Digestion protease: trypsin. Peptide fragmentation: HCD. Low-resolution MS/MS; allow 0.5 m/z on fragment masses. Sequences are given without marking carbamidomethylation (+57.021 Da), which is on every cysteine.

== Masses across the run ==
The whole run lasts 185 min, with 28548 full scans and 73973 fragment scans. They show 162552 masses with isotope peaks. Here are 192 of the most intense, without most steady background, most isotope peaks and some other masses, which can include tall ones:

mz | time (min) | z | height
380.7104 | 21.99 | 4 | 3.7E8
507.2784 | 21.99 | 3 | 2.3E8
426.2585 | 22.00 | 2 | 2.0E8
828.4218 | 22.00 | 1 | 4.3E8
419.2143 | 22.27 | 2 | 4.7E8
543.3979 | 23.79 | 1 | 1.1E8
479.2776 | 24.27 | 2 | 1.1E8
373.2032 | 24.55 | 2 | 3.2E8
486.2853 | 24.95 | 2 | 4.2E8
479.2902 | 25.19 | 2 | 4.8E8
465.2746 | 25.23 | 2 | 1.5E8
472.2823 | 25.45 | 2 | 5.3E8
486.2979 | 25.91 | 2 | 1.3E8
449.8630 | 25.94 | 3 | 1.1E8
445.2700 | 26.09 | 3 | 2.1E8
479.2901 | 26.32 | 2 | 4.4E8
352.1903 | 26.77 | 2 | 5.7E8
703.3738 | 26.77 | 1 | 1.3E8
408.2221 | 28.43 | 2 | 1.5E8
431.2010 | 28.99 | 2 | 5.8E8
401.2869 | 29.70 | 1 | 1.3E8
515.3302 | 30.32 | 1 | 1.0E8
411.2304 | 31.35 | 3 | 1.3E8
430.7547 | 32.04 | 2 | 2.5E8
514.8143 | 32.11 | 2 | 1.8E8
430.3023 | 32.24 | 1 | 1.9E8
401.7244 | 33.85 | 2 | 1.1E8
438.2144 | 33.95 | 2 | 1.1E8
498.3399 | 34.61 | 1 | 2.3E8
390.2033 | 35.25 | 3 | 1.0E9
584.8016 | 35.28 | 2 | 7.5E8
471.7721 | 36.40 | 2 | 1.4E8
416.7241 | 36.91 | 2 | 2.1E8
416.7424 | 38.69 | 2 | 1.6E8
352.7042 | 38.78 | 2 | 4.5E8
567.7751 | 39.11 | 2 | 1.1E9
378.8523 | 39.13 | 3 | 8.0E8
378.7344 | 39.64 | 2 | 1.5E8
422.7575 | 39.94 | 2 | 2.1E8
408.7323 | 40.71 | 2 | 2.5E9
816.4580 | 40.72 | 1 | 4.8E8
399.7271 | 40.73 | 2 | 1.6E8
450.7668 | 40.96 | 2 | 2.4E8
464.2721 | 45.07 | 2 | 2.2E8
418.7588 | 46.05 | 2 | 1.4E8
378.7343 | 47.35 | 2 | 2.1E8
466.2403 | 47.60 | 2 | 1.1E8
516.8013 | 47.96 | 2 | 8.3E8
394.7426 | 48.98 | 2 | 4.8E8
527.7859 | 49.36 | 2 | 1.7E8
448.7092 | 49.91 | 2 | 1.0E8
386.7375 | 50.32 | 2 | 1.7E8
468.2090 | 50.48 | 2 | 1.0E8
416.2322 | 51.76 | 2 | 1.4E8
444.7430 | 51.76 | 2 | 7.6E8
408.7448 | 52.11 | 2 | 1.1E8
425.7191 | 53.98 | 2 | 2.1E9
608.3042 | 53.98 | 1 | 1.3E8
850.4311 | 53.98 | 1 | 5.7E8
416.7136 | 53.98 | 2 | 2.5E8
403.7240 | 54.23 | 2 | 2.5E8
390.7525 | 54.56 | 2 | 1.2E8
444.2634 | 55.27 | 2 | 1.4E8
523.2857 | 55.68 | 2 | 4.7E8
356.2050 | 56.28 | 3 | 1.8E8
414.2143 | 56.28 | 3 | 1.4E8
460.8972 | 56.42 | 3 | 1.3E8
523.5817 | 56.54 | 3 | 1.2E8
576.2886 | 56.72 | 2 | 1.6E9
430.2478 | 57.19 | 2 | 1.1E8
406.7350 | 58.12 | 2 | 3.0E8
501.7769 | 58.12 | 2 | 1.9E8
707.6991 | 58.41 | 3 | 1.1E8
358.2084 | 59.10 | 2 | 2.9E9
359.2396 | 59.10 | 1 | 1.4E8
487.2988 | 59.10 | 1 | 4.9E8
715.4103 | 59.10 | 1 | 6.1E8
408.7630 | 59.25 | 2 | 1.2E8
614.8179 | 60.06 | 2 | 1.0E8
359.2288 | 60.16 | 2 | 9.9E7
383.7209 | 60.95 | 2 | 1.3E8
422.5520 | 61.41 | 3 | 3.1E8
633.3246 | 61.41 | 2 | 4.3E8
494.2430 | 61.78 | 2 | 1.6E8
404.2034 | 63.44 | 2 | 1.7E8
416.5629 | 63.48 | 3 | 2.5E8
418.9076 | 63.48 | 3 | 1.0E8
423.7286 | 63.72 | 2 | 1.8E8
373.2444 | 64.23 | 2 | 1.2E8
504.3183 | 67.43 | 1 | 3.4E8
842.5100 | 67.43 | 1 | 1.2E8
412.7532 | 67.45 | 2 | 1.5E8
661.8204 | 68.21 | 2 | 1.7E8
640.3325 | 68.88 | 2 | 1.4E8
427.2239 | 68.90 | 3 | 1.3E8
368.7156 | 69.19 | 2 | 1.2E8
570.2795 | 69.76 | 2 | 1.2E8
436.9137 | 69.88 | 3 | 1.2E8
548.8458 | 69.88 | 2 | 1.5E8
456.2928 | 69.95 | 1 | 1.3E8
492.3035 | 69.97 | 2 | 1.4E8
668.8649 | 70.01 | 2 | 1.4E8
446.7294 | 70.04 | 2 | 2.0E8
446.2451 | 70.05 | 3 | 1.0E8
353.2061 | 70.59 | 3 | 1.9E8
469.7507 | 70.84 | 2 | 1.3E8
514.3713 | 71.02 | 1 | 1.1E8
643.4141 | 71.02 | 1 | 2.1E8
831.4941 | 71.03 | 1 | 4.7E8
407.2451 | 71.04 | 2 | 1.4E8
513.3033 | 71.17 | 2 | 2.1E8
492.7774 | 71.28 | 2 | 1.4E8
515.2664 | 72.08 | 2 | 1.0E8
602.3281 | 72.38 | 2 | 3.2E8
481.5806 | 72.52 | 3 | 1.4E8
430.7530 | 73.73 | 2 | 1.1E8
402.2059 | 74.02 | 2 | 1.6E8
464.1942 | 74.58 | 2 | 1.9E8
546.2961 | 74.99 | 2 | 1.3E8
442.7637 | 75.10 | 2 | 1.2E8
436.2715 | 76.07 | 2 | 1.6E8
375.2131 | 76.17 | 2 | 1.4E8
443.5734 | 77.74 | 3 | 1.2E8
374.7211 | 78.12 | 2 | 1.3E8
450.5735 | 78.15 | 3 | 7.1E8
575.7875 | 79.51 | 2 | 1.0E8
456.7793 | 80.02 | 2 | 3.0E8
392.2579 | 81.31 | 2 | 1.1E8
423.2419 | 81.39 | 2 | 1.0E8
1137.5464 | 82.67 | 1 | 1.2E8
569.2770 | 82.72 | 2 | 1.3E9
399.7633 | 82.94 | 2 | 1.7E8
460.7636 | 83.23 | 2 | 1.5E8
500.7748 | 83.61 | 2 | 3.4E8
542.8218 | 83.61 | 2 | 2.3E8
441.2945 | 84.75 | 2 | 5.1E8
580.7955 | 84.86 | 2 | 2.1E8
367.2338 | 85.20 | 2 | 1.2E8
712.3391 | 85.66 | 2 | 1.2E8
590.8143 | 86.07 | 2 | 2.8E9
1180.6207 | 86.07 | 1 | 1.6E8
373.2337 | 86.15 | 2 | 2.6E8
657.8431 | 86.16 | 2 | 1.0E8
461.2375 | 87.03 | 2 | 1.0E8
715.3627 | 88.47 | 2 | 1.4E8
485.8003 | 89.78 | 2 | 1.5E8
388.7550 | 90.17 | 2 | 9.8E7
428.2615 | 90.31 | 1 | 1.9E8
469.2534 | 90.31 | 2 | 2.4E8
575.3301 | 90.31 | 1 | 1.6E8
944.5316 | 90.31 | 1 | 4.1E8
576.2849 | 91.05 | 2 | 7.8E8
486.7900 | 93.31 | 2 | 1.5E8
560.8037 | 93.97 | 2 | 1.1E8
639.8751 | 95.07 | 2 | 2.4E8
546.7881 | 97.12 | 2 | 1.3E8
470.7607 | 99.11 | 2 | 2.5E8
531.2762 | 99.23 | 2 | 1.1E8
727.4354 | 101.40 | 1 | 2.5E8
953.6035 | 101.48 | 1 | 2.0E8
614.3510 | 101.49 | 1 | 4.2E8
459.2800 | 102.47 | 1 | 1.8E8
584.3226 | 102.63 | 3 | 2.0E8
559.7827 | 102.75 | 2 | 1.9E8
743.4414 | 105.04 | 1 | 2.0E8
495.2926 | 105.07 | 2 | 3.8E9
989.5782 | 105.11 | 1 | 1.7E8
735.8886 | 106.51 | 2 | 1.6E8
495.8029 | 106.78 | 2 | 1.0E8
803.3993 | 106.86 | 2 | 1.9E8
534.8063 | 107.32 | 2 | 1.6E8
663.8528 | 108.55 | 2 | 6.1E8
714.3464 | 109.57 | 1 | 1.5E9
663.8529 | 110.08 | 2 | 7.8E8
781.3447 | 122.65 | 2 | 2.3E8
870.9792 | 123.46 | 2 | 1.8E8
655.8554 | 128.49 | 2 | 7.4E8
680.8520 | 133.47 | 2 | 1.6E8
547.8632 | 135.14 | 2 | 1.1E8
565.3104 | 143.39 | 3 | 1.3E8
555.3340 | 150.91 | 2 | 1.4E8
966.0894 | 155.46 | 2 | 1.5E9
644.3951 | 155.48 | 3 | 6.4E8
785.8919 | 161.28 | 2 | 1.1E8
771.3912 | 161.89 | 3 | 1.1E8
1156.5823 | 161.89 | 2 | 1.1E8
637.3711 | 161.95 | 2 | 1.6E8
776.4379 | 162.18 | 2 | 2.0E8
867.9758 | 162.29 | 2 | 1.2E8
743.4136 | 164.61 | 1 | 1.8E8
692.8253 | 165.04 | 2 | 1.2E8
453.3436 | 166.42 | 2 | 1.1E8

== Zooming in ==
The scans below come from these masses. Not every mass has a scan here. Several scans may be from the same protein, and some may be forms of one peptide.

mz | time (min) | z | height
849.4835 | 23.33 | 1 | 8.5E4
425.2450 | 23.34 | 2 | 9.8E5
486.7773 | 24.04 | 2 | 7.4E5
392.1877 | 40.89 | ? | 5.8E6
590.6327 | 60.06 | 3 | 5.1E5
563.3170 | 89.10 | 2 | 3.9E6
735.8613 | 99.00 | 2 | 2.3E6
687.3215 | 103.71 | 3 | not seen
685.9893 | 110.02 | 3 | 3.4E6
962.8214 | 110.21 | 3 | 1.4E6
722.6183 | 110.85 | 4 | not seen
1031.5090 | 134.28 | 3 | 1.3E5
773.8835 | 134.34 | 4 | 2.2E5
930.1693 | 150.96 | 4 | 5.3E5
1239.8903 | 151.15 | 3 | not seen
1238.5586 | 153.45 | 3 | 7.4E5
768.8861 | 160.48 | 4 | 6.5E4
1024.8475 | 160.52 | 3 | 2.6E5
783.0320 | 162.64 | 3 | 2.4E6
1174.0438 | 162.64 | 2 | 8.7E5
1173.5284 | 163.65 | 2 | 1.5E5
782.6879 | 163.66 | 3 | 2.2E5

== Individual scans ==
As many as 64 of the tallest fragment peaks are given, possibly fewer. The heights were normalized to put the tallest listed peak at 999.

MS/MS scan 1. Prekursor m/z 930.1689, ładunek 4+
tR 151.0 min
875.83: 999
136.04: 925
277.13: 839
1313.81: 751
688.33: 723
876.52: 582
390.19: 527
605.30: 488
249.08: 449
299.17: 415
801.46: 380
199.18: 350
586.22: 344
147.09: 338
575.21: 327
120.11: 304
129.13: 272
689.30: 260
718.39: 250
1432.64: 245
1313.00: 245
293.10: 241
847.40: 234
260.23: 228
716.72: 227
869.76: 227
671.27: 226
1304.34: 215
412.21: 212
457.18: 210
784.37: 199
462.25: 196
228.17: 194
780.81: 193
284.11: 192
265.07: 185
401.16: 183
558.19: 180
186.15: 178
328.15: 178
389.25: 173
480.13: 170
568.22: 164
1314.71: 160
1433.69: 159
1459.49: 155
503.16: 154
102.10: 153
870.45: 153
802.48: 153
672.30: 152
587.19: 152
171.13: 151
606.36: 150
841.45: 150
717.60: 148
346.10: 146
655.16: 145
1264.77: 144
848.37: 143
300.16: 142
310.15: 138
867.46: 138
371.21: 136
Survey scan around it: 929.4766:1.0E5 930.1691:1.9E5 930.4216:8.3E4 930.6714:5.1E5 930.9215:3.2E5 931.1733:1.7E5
Explained peaks:
ion	m/z
y1 +K	147.09
y2 +L	260.23
y3 +E	389.25
y5 +SE	605.30
y6 +I	718.39
y7 +E	847.40
y12	1432.64
y12++	716.72
y13++ +K	780.81
y20++	1264.77
y21++ +P	1313.00
y23++ +YE	1459.49
b2 +FE	277.13
b3 +I	390.19
b4 +I	503.16
b6 +NA	688.33
b7 +I	801.46
y1-H2O	129.13
y3-H2O	371.21
b6-NH3	671.27
b7-NH3	784.37
a2	249.08
y21+++ or y14++	875.83
Imm-F	120.11
Imm-Y	136.04
y5 M+1	606.36
b6 M+1	689.30
b7 M+1	802.48
y7 M+1	848.37
y12 M+1	1433.69
Rank 1: FEIINAIYEPTEEECEW[Trp->Kynurenin]KPDEEDEISEELK
Estimated confidence: 0.90

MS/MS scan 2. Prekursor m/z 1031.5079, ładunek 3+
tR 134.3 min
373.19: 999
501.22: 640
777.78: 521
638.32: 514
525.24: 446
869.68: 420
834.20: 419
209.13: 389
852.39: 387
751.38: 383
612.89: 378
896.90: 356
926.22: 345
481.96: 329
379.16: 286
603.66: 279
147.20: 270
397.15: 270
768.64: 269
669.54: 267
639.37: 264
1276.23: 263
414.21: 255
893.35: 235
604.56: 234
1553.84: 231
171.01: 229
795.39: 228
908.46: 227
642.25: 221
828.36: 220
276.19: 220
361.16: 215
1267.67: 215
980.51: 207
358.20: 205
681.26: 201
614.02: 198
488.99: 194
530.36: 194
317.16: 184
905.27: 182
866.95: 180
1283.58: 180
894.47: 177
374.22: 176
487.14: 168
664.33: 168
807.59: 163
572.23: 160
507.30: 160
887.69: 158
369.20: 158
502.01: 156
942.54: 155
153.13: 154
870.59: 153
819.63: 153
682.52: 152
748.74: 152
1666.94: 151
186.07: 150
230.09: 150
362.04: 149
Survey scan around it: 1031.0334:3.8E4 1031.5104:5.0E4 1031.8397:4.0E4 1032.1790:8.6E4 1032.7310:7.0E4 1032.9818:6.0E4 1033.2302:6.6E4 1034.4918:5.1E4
Explained peaks:
ion	m/z
y2 +TR	276.19
y3 +P	373.19
y4 +Q	501.22
y5 +H	638.32
y6 +L	751.38
y7 +T	852.39
y8 +Q	980.51
y10 +W[Trp->Kynurenin]L	1283.58
y10++	642.25
y13 +GNV	1553.84
y13++	777.78
y14 +L	1666.94
y14++	834.20
y15++ +A	869.68
y16++ +L	926.22
y22++	1276.23
b4	414.21
b17++	905.27
b2-NH3	209.13
b4-NH3	397.15
b5-NH3	525.24
b8-NH3	828.36
y3 M+1	374.22
y5 M+1	639.37
Rank 1: QPSTQSDTYSM[Oxidation]LALGNVW[Trp->Kynurenin]LQTLHQPTR
Estimated confidence: 0.85

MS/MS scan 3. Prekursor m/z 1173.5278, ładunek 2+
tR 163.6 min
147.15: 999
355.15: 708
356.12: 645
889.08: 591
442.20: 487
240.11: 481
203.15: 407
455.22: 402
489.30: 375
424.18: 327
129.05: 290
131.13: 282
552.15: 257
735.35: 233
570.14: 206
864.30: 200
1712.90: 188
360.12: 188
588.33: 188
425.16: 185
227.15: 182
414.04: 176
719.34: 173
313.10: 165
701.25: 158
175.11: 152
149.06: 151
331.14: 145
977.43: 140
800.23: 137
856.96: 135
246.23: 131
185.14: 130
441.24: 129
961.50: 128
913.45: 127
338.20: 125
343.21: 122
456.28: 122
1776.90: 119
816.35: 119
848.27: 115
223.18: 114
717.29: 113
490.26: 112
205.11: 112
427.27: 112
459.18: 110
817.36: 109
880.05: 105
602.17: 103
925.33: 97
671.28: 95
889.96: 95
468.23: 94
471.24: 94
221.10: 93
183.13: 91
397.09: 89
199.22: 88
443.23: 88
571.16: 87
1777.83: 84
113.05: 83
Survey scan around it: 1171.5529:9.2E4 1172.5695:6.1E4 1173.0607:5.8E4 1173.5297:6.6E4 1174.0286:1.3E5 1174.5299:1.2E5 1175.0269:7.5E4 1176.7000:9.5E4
Explained peaks:
ion	m/z
y1 +K	147.15
y2 +V	246.23
y3 +N	360.12
y4 +E	489.30
y5 +V	588.33
y6 +M[Oxidation]	735.35
y7 +E	864.30
y8 +L	977.43
y15	1776.90
y15++	889.08
b2 +[Gln->pyro-Glu]-QQ	240.11
b3 +D	355.15
b4 +S	442.20
b5 +Q	570.14
b8 +PEE	925.33
y1-H2O	129.05
y3-NH3	343.21
y4-H2O	471.24
y6-H2O	717.29
b2-NH3	223.18
b3-NH3	338.20
b4-H2O	424.18
b5-H2O	552.15
b4 M+1	443.23
y4 M+1	490.26
b5 M+1	571.16
y15 M+1	1777.83
Rank 1: [Gln->pyro-Glu]-QQDSQPEEVMDVLEM[Oxidation]VENVK
Estimated confidence: 0.85
Not ruled out: [Gln->pyro-Glu]-QQDSQPEEVM[Oxidation]DVLEMVENVK 0.10
Same sequence; the site is what is uncertain.

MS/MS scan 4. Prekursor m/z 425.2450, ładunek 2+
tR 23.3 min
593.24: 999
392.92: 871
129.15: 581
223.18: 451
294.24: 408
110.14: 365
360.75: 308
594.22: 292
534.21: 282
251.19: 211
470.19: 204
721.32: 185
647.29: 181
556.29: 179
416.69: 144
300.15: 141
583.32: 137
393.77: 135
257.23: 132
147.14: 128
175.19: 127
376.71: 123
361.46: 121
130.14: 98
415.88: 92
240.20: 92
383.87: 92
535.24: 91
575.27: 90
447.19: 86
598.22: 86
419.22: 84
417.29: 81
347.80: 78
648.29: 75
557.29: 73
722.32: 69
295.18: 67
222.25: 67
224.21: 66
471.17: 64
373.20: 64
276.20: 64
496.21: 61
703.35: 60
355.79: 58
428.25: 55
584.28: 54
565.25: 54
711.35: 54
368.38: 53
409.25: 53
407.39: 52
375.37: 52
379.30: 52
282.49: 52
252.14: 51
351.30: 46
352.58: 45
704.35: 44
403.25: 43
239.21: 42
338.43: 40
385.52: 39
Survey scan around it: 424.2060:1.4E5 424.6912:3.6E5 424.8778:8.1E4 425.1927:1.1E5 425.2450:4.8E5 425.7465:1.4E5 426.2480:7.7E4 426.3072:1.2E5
Explained peaks:
ion	m/z
y1 +K	147.14
y2 +F	294.24
y3 +D	409.25
y4 +S	496.21
y5 +P	593.24
y6 +K	721.32
y6++	361.46
b2 +KK	257.23
b5 +PSD	556.29
y1-H2O	129.15
y2-H2O	276.20
y5-H2O	575.27
b2-H2O	239.21
b2-NH3	240.20
b5 M+1	557.29
y5 M+1	594.22
y6 M+1	722.32
Rank 1: KKPSDFK
Estimated confidence: 0.99

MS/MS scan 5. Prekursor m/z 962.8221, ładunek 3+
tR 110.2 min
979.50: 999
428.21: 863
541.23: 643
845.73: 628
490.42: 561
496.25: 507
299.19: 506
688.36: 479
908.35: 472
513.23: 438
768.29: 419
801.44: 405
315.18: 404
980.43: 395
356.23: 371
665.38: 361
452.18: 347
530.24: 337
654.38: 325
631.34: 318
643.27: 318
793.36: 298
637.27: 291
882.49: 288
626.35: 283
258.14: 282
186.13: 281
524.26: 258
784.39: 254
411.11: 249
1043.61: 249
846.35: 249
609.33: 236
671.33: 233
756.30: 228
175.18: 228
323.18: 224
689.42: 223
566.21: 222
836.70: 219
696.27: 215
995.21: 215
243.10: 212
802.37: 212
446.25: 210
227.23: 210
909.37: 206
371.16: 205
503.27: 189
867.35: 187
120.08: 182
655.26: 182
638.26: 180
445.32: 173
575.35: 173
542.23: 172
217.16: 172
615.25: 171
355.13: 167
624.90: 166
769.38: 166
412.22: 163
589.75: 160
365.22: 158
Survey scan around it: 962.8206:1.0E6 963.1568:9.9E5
Explained peaks:
ion	m/z
y1 +R	175.18
y4 +QNL	530.24
y5 +T	631.34
y6 +H	768.29
y8 +GG	882.49
y9 +P	979.50
y9++	490.42
y19++	995.21
y20++ +P	1043.61
y20+++	696.27
b3 +IGQ	299.19
b4 +E	428.21
b5 +L	541.23
b6 +L	654.38
b7 +F	801.44
b5-NH3	524.26
b7-NH3	784.39
a6	626.35
Imm-F	120.08
b5 M+1	542.23
b6 M+1	655.26
y6 M+1	769.38
b7 M+1	802.37
y9 M+1	980.43
Rank 1: IGQELLFPPQENVQDAGAPGGHTQNLR
Estimated confidence: 0.99

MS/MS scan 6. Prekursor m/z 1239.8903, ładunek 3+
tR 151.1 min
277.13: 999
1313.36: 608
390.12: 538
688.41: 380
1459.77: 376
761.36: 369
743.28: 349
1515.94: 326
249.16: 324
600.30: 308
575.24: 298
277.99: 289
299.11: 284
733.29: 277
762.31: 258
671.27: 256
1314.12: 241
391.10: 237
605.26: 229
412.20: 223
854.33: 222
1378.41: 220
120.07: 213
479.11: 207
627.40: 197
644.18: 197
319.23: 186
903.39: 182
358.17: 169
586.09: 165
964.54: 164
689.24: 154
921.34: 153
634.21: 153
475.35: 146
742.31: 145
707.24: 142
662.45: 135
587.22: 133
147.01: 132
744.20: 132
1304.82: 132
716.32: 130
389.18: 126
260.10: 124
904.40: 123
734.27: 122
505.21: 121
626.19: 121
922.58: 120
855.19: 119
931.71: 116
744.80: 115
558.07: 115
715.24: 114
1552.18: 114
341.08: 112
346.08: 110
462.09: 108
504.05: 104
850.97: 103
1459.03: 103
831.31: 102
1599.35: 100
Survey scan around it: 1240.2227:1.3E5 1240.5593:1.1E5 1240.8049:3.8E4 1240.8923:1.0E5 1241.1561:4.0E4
Explained peaks:
ion	m/z
y1 +K	147.01
y2 +L	260.10
y3 +E	389.18
y5 +SE	605.26
y15+++	627.40
y21++	1313.36
y23++ +YE	1459.03
y24++ +I	1515.94
b2 +FE	277.13
b3 +I	390.12
b6 +INA	688.41
b8 +IY	964.54
b22++	1378.41
y26-H2O++	1599.35
b5-NH3	600.30
b6-NH3	671.27
a2	249.16
a4	475.35
Imm-F	120.07
b6 M+1	689.24
Rank 1: FEIINAIYEPTEEECEW[Trp->Kynurenin]KPDEEDEISEELK
Estimated confidence: 0.30

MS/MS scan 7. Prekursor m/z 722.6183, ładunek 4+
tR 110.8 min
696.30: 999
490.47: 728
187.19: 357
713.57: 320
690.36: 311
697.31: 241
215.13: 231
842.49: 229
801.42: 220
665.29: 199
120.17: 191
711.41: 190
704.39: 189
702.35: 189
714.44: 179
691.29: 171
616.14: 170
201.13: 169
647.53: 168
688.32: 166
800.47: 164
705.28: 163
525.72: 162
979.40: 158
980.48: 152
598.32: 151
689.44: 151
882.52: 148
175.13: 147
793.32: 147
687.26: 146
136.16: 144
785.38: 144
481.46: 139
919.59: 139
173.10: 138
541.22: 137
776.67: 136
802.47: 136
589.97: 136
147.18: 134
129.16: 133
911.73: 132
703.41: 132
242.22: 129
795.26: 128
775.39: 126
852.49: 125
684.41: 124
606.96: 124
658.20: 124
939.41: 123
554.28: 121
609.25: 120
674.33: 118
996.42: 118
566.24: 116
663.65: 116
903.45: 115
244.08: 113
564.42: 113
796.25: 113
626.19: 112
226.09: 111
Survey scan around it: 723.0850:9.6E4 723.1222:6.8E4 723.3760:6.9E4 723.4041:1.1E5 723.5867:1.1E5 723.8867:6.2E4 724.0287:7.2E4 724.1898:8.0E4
Explained peaks:
ion	m/z
y1 +R	175.13
y9	979.40
y9++	490.47
y12++ +AGA	589.97
y13++ +D	647.53
y14++ +Q	711.41
y20+++	696.30
b5	541.22
b7 +LF	801.42
y8 or y17++	882.52
Imm-F	120.17
b7 M+1	802.47
Rank 1: IGQELLFPPQENVQDAGAPGGHTQNLR with an M+1 precursor
Estimated confidence: 0.90

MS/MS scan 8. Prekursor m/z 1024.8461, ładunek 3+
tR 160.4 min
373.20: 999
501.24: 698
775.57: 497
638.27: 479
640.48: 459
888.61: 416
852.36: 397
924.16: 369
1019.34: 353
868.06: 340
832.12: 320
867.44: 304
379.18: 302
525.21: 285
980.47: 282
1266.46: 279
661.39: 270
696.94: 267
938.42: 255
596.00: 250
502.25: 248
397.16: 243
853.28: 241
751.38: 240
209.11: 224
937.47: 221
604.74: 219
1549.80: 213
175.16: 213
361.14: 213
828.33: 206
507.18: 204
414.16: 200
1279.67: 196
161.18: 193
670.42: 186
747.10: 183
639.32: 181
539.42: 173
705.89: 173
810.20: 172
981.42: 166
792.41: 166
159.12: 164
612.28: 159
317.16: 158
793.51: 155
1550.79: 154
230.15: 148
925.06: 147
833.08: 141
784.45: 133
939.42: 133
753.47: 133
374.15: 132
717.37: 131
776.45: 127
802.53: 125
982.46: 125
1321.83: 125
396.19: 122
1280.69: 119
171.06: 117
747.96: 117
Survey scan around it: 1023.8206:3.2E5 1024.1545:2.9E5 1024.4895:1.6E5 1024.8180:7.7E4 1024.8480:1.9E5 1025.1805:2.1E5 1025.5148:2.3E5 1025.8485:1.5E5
Against scan 2, the neutral mass is about 19.99 Da lighter. The peaks in common include scan 2's b4, y3, y4, y5, y6, y7 and y8. Moved by the same mass, divided by the ion's charge: scan 2's y22++ to 1266.46.
Explained peaks:
ion	m/z
y1 +R	175.16
y3 +PT	373.20
y4 +Q	501.24
y5 +H	638.27
y6 +L	751.38
y7 +T	852.36
y8 +Q	980.47
y10 +WL	1279.67
y10++	640.48
y12++ +NV	747.10
y13 +G	1549.80
y13++	775.57
y14++ +L	832.12
y15++ +A	867.44
y16++ +L	924.16
y22++	1266.46
b4	414.16
b12++	670.42
b13++ +A	705.89
b2-NH3	209.11
b4-H2O	396.19
b4-NH3	397.16
b5-NH3	525.21
b6-NH3	612.28
b8-NH3	828.33
b13-H2O++	696.94
b14-H2O++	753.47
b17-H2O++	888.61
Imm-W	159.12
y3 M+1	374.15
y4 M+1	502.25
y5 M+1	639.32
y7 M+1	853.28
y8 M+1	981.42
y10 M+1	1280.69
y13 M+1	1550.79
Rank 1: QPSTQSDTYSMLALGNVWLQTLHQPTR
Estimated confidence: 0.99

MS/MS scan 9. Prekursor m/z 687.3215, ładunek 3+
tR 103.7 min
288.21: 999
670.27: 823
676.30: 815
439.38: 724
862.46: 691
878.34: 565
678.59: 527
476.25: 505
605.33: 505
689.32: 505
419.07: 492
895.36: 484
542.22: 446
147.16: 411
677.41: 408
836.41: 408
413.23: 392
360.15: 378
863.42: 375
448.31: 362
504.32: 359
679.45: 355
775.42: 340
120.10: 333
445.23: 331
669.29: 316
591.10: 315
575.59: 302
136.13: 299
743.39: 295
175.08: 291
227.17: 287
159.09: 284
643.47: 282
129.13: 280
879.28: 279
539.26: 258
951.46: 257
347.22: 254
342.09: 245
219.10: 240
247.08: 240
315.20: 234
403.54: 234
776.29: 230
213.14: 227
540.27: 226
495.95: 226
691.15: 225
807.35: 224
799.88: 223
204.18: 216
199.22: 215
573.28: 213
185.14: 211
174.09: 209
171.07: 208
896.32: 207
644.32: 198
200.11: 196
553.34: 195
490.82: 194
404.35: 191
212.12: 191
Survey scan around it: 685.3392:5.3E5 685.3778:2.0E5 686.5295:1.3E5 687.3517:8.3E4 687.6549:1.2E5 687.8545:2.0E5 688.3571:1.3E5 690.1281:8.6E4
Explained peaks:
ion	m/z
y1 +K	147.16
y5	605.33
y7 +VA	775.42
y8 +S	862.46
b8	895.36
b8++	448.31
b11++ +IW[Trp->Kynurenin]S	643.47
y1-H2O	129.13
b7-NH3	807.35
b8-NH3	878.34
b9-H2O++	495.95
y6 or y12++	676.30
Imm-W	159.09
y8 M+1	863.42
b8-NH3 M+1	879.28
b8 M+1	896.32
Rank 1: QEQAHDDAIW[Trp->Kynurenin]SVAWGTNK
Estimated confidence: 0.40

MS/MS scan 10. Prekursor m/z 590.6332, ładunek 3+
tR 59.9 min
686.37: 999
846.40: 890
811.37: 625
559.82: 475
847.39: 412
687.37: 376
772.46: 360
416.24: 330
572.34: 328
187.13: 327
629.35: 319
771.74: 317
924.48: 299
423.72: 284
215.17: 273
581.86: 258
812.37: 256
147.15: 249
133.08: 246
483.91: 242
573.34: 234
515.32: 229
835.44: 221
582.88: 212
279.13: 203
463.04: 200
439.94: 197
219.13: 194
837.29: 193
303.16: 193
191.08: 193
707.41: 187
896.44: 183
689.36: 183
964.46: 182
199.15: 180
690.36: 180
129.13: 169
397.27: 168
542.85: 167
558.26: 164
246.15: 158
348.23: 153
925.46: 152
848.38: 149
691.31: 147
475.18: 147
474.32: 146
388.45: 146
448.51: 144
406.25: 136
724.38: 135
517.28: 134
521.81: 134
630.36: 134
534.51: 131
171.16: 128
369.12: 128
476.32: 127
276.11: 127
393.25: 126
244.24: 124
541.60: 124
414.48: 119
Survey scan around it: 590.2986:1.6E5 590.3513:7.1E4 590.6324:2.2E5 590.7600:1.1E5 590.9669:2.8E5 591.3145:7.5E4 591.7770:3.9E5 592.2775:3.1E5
Explained peaks:
ion	m/z
y2 +AR	246.15
y3 +G	303.16
y4 +L	416.24
y5 +V	515.32
y6 +G	572.34
y7 +G	629.35
y8 +G	686.37
y9 +C	846.40
y9++	423.72
b10	811.37
b10++	406.25
b11 +L	924.48
b11++	463.04
b12++ +C	542.85
b10-H2O++	397.27
y7 M+1	630.36
y8 M+1	687.37
b10 M+1	812.37
y9 M+1	847.39
b11 M+1	925.46
Rank 1: GRPAGGNGSGLCGGGVLGAR
Estimated confidence: 0.90

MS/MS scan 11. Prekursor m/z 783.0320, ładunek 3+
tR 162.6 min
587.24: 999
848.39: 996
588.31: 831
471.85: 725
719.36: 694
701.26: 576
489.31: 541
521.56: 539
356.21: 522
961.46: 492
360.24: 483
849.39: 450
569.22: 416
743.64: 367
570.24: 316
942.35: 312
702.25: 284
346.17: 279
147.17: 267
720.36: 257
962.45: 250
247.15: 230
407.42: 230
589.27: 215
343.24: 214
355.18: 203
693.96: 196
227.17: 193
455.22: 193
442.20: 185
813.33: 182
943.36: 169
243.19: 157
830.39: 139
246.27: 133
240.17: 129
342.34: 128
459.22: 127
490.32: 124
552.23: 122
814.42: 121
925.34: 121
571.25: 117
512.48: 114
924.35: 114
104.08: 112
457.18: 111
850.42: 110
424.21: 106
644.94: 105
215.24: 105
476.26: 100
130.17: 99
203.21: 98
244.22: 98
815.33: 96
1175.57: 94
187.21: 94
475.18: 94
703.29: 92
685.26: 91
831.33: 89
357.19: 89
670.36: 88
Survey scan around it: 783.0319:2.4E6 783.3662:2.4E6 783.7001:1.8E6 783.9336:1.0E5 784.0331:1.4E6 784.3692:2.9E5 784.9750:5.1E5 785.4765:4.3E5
Compared with scan 3, the neutral mass is about 1.03 Da heavier. Shared peaks include that scan's y1, y2, y3 and y4.
Explained peaks:
ion	m/z
y1 +K	147.17
y2 +V	246.27
y3 +N	360.24
y4 +E	489.31
y6 +MV	719.36
y7 +E	848.39
y8 +L	961.46
y10 +DV	1175.57
b4	459.22
b5 +Q	587.24
b7 +PE	813.33
b8 +E	942.35
b8++	471.85
b12++	693.96
y7-H2O	830.39
b5-H2O	569.22
b8-H2O	924.35
b8-NH3	925.34
Imm-M	104.08
y4 M+1	490.32
y6 M+1	720.36
b7 M+1	814.42
y7 M+1	849.39
b8 M+1	943.36
y8 M+1	962.45
Rank 1: QQDSQPEEVMDVLEMVENVK
Estimated confidence: 0.99

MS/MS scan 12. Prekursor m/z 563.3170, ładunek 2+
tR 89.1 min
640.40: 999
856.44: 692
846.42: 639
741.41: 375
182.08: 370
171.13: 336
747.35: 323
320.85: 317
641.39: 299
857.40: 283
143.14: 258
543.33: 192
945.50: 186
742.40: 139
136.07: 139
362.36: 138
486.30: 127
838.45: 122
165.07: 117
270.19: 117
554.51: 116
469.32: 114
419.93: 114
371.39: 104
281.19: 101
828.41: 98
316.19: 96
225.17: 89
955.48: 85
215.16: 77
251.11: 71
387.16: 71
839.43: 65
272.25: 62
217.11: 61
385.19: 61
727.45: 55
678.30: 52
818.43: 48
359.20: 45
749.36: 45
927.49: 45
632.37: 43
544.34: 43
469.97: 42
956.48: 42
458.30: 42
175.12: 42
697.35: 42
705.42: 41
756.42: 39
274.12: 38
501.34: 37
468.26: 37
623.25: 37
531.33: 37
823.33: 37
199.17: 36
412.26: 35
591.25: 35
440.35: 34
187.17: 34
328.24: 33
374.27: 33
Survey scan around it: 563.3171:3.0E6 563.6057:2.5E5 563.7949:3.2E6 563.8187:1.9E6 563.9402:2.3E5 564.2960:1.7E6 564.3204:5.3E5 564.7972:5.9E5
Explained peaks:
ion	m/z
y1 +R	175.12
y3 +AL	359.20
y5 +PS	543.33
y5++	272.25
y6 +P	640.40
y6++	320.85
y7 +T	741.41
y7++	371.39
y8 +D	856.44
y9 +V	955.48
b2 +GL	171.13
b3 +V	270.19
b4 +D	385.19
b5 +T	486.30
b9	838.45
y7-H2O++	362.36
y8-H2O++	419.93
b5-H2O	468.26
b8-H2O	749.36
a2	143.14
a5	458.30
parent-H2O++	554.51
y5 M+1	544.34
y6 M+1	641.39
y7 M+1	742.40
y8 M+1	857.40
y9 M+1	956.48
Rank 1: GLVDTPPSALR
Estimated confidence: 0.99

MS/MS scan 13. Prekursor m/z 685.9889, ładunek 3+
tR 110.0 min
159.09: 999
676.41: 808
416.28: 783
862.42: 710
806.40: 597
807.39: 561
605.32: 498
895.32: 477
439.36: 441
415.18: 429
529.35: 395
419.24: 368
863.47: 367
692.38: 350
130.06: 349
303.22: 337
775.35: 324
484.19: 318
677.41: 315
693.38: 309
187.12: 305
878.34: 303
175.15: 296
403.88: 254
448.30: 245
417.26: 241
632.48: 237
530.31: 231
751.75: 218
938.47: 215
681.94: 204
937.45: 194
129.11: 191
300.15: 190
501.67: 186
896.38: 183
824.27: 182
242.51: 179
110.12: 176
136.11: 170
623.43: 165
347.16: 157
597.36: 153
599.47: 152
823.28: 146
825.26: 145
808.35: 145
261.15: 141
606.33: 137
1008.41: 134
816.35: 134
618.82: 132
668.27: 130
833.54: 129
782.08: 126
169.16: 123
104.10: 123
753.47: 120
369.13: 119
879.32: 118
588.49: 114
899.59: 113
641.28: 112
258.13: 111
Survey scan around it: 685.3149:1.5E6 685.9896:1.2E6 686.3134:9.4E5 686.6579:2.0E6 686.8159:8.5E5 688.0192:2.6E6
Explained peaks:
ion	m/z
y2 +NK	261.15
y4 +GT	419.24
y5 +W	605.32
y5++	303.22
y6 +A	676.41
y7 +V	775.35
y8 +S	862.42
b2 +QE	258.13
b7	824.27
b8 +A	895.32
b8++	448.30
b9 +I	1008.41
b11++ +WS	641.28
y1-H2O	129.11
b3-NH3	369.13
b8-NH3	878.34
b11-H2O++	632.48
b12-H2O++	681.94
Imm-H	110.12
Imm-W	159.09
y5 M+1	606.33
y6 M+1	677.41
y8 M+1	863.47
b8-NH3 M+1	879.32
b8 M+1	896.38
Rank 1: QEQAHDDAIWSVAWGTNK
Estimated confidence: 0.99

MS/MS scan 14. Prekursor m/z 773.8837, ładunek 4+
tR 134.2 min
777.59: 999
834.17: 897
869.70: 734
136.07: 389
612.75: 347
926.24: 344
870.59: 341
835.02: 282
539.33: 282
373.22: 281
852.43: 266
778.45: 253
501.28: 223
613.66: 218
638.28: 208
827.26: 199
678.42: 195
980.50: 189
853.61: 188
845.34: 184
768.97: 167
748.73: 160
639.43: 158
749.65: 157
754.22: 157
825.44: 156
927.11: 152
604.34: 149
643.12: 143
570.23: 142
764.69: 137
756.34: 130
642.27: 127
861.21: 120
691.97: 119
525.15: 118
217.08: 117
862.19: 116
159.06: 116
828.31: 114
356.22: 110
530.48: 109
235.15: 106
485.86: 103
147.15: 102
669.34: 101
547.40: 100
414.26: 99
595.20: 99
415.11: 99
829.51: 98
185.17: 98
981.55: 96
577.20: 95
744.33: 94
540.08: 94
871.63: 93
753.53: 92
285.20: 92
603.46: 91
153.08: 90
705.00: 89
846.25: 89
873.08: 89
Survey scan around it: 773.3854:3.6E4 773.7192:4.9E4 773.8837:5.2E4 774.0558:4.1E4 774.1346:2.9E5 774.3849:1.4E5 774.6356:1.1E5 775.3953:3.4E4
The same neutral mass as scan 2, in a different charge state and at about the same time. Shared peaks include scan 2's y4, y5, y7, y8, y13++, y14++, y15++ and y16++.
Explained peaks:
ion	m/z
y3 +PTR	373.22
y4 +Q	501.28
y5 +H	638.28
y7 +TL	852.43
y8 +Q	980.50
y9++ +L	547.40
y11++ +VW[Trp->Kynurenin]	691.97
y13++ +GN	777.59
y14++ +L	834.17
y15++ +A	869.70
y16++ +L	926.24
b4	414.26
b7 +QSD	744.33
b8 +T	845.34
y3-NH3	356.22
Imm-Y	136.07
b8 M+1	846.25
y7 M+1	853.61
y8 M+1	981.55
Rank 1: QPSTQSDTYSM[Oxidation]LALGNVW[Trp->Kynurenin]LQTLHQPTR
Estimated confidence: 0.90

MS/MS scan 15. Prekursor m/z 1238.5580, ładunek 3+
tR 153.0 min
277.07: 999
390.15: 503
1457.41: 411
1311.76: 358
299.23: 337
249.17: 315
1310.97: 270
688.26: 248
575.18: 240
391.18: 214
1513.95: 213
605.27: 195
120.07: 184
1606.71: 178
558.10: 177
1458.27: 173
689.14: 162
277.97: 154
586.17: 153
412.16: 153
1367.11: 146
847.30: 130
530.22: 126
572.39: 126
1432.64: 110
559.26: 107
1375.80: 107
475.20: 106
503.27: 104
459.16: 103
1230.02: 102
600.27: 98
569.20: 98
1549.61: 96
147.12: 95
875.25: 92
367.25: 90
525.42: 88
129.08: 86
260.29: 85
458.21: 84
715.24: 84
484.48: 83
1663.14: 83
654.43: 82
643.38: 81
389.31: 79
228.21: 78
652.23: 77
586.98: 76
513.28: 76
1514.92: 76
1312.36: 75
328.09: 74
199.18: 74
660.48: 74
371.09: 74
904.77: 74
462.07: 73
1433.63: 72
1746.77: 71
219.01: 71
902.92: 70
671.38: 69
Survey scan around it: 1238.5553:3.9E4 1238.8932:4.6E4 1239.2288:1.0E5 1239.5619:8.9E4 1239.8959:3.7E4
Relative to scan 1, this peptide measures about 3.99 Da lighter. The peaks in common include that scan's b4, b6, y1, y2, y3, y5, y7 and y12. Shifted by that mass, divided by the ion's charge: scan 1's y21++ to 1310.97, y23++ to 1457.41.
Explained peaks:
ion	m/z
y1 +K	147.12
y2 +L	260.29
y3 +E	389.31
y5 +SE	605.27
y7 +EI	847.30
y12	1432.64
y14 +WK	1746.77
y21++	1310.97
y22++ +E	1375.80
y23++ +Y	1457.41
y24++ +I	1513.95
b2 +FE	277.07
b3 +I	390.15
b4 +I	503.27
b6 +NA	688.26
b21++	1312.36
y1-H2O	129.08
y3-H2O	371.09
b5-NH3	600.27
b6-NH3	671.38
a2	249.17
a6	660.48
b13 or y25++	1549.61
b27++ or y27++	1663.14
Imm-F	120.07
y12 M+1	1433.63
Rank 1: FEIINAIYEPTEEECEWKPDEEDEISEELK
Estimated confidence: 0.99

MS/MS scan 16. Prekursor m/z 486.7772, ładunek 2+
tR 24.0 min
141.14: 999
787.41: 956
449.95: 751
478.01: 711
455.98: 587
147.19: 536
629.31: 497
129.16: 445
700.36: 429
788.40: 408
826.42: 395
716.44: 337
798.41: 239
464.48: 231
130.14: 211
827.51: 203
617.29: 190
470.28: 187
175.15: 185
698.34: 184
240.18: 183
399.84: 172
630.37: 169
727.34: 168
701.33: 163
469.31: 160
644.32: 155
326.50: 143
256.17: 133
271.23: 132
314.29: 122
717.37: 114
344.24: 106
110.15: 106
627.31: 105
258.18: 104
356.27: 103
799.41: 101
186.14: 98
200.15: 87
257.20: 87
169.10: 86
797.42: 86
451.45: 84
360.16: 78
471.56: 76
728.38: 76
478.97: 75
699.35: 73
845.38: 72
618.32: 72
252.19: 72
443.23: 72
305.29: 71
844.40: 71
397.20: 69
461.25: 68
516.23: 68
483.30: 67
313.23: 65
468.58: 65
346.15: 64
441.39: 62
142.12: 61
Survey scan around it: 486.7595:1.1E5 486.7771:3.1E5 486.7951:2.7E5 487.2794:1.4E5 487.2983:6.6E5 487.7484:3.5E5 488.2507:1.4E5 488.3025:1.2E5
Explained peaks:
ion	m/z
y1 +K	147.19
y3 +AQ	346.15
y5 +LG	516.23
y6 +L	629.31
y7 +S	716.44
y8 +A	787.41
b2 +GQ	186.14
b4 +AS	344.24
b7 +LLG	627.31
b8 +A	698.34
b9 +Q	826.42
y1-H2O	129.16
b2-NH3	169.10
a9	798.41
parent-H2O++	478.01
y6 M+1	630.37
y7 M+1	717.37
y8 M+1	788.40
b9 M+1	827.51
Rank 1: GQASLLGAQK
Estimated confidence: 0.90

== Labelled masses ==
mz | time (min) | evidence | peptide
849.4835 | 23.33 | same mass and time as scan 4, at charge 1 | KKPSDFK
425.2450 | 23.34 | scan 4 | KKPSDFK
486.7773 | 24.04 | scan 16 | GQASLLGAQK
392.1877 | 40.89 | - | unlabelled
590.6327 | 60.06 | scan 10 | GRPAGGNGSGLCGGGVLGAR
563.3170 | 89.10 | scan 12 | GLVDTPPSALR
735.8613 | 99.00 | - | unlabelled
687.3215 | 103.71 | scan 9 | QEQAHDDAIW[Trp->Kynurenin]SVAWGTNK (only a guess)
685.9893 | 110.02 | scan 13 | QEQAHDDAIWSVAWGTNK
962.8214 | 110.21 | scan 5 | IGQELLFPPQENVQDAGAPGGHTQNLR
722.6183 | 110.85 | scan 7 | IGQELLFPPQENVQDAGAPGGHTQNLR with an M+1 precursor
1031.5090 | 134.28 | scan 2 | QPSTQSDTYSM[Oxidation]LALGNVW[Trp->Kynurenin]LQTLHQPTR
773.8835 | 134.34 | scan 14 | QPSTQSDTYSM[Oxidation]LALGNVW[Trp->Kynurenin]LQTLHQPTR
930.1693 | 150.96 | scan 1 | FEIINAIYEPTEEECEW[Trp->Kynurenin]KPDEEDEISEELK
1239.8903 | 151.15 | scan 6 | FEIINAIYEPTEEECEW[Trp->Kynurenin]KPDEEDEISEELK (only a guess)
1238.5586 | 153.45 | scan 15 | FEIINAIYEPTEEECEWKPDEEDEISEELK
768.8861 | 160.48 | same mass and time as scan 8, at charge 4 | QPSTQSDTYSMLALGNVWLQTLHQPTR
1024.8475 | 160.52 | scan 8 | QPSTQSDTYSMLALGNVWLQTLHQPTR
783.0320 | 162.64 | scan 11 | QQDSQPEEVMDVLEMVENVK
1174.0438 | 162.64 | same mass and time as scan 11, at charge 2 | QQDSQPEEVMDVLEMVENVK
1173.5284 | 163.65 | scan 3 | [Gln->pyro-Glu]-QQDSQPEEVMDVLEM[Oxidation]VENVK (site uncertain)
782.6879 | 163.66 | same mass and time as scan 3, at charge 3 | [Gln->pyro-Glu]-QQDSQPEEVMDVLEM[Oxidation]VENVK (site uncertain)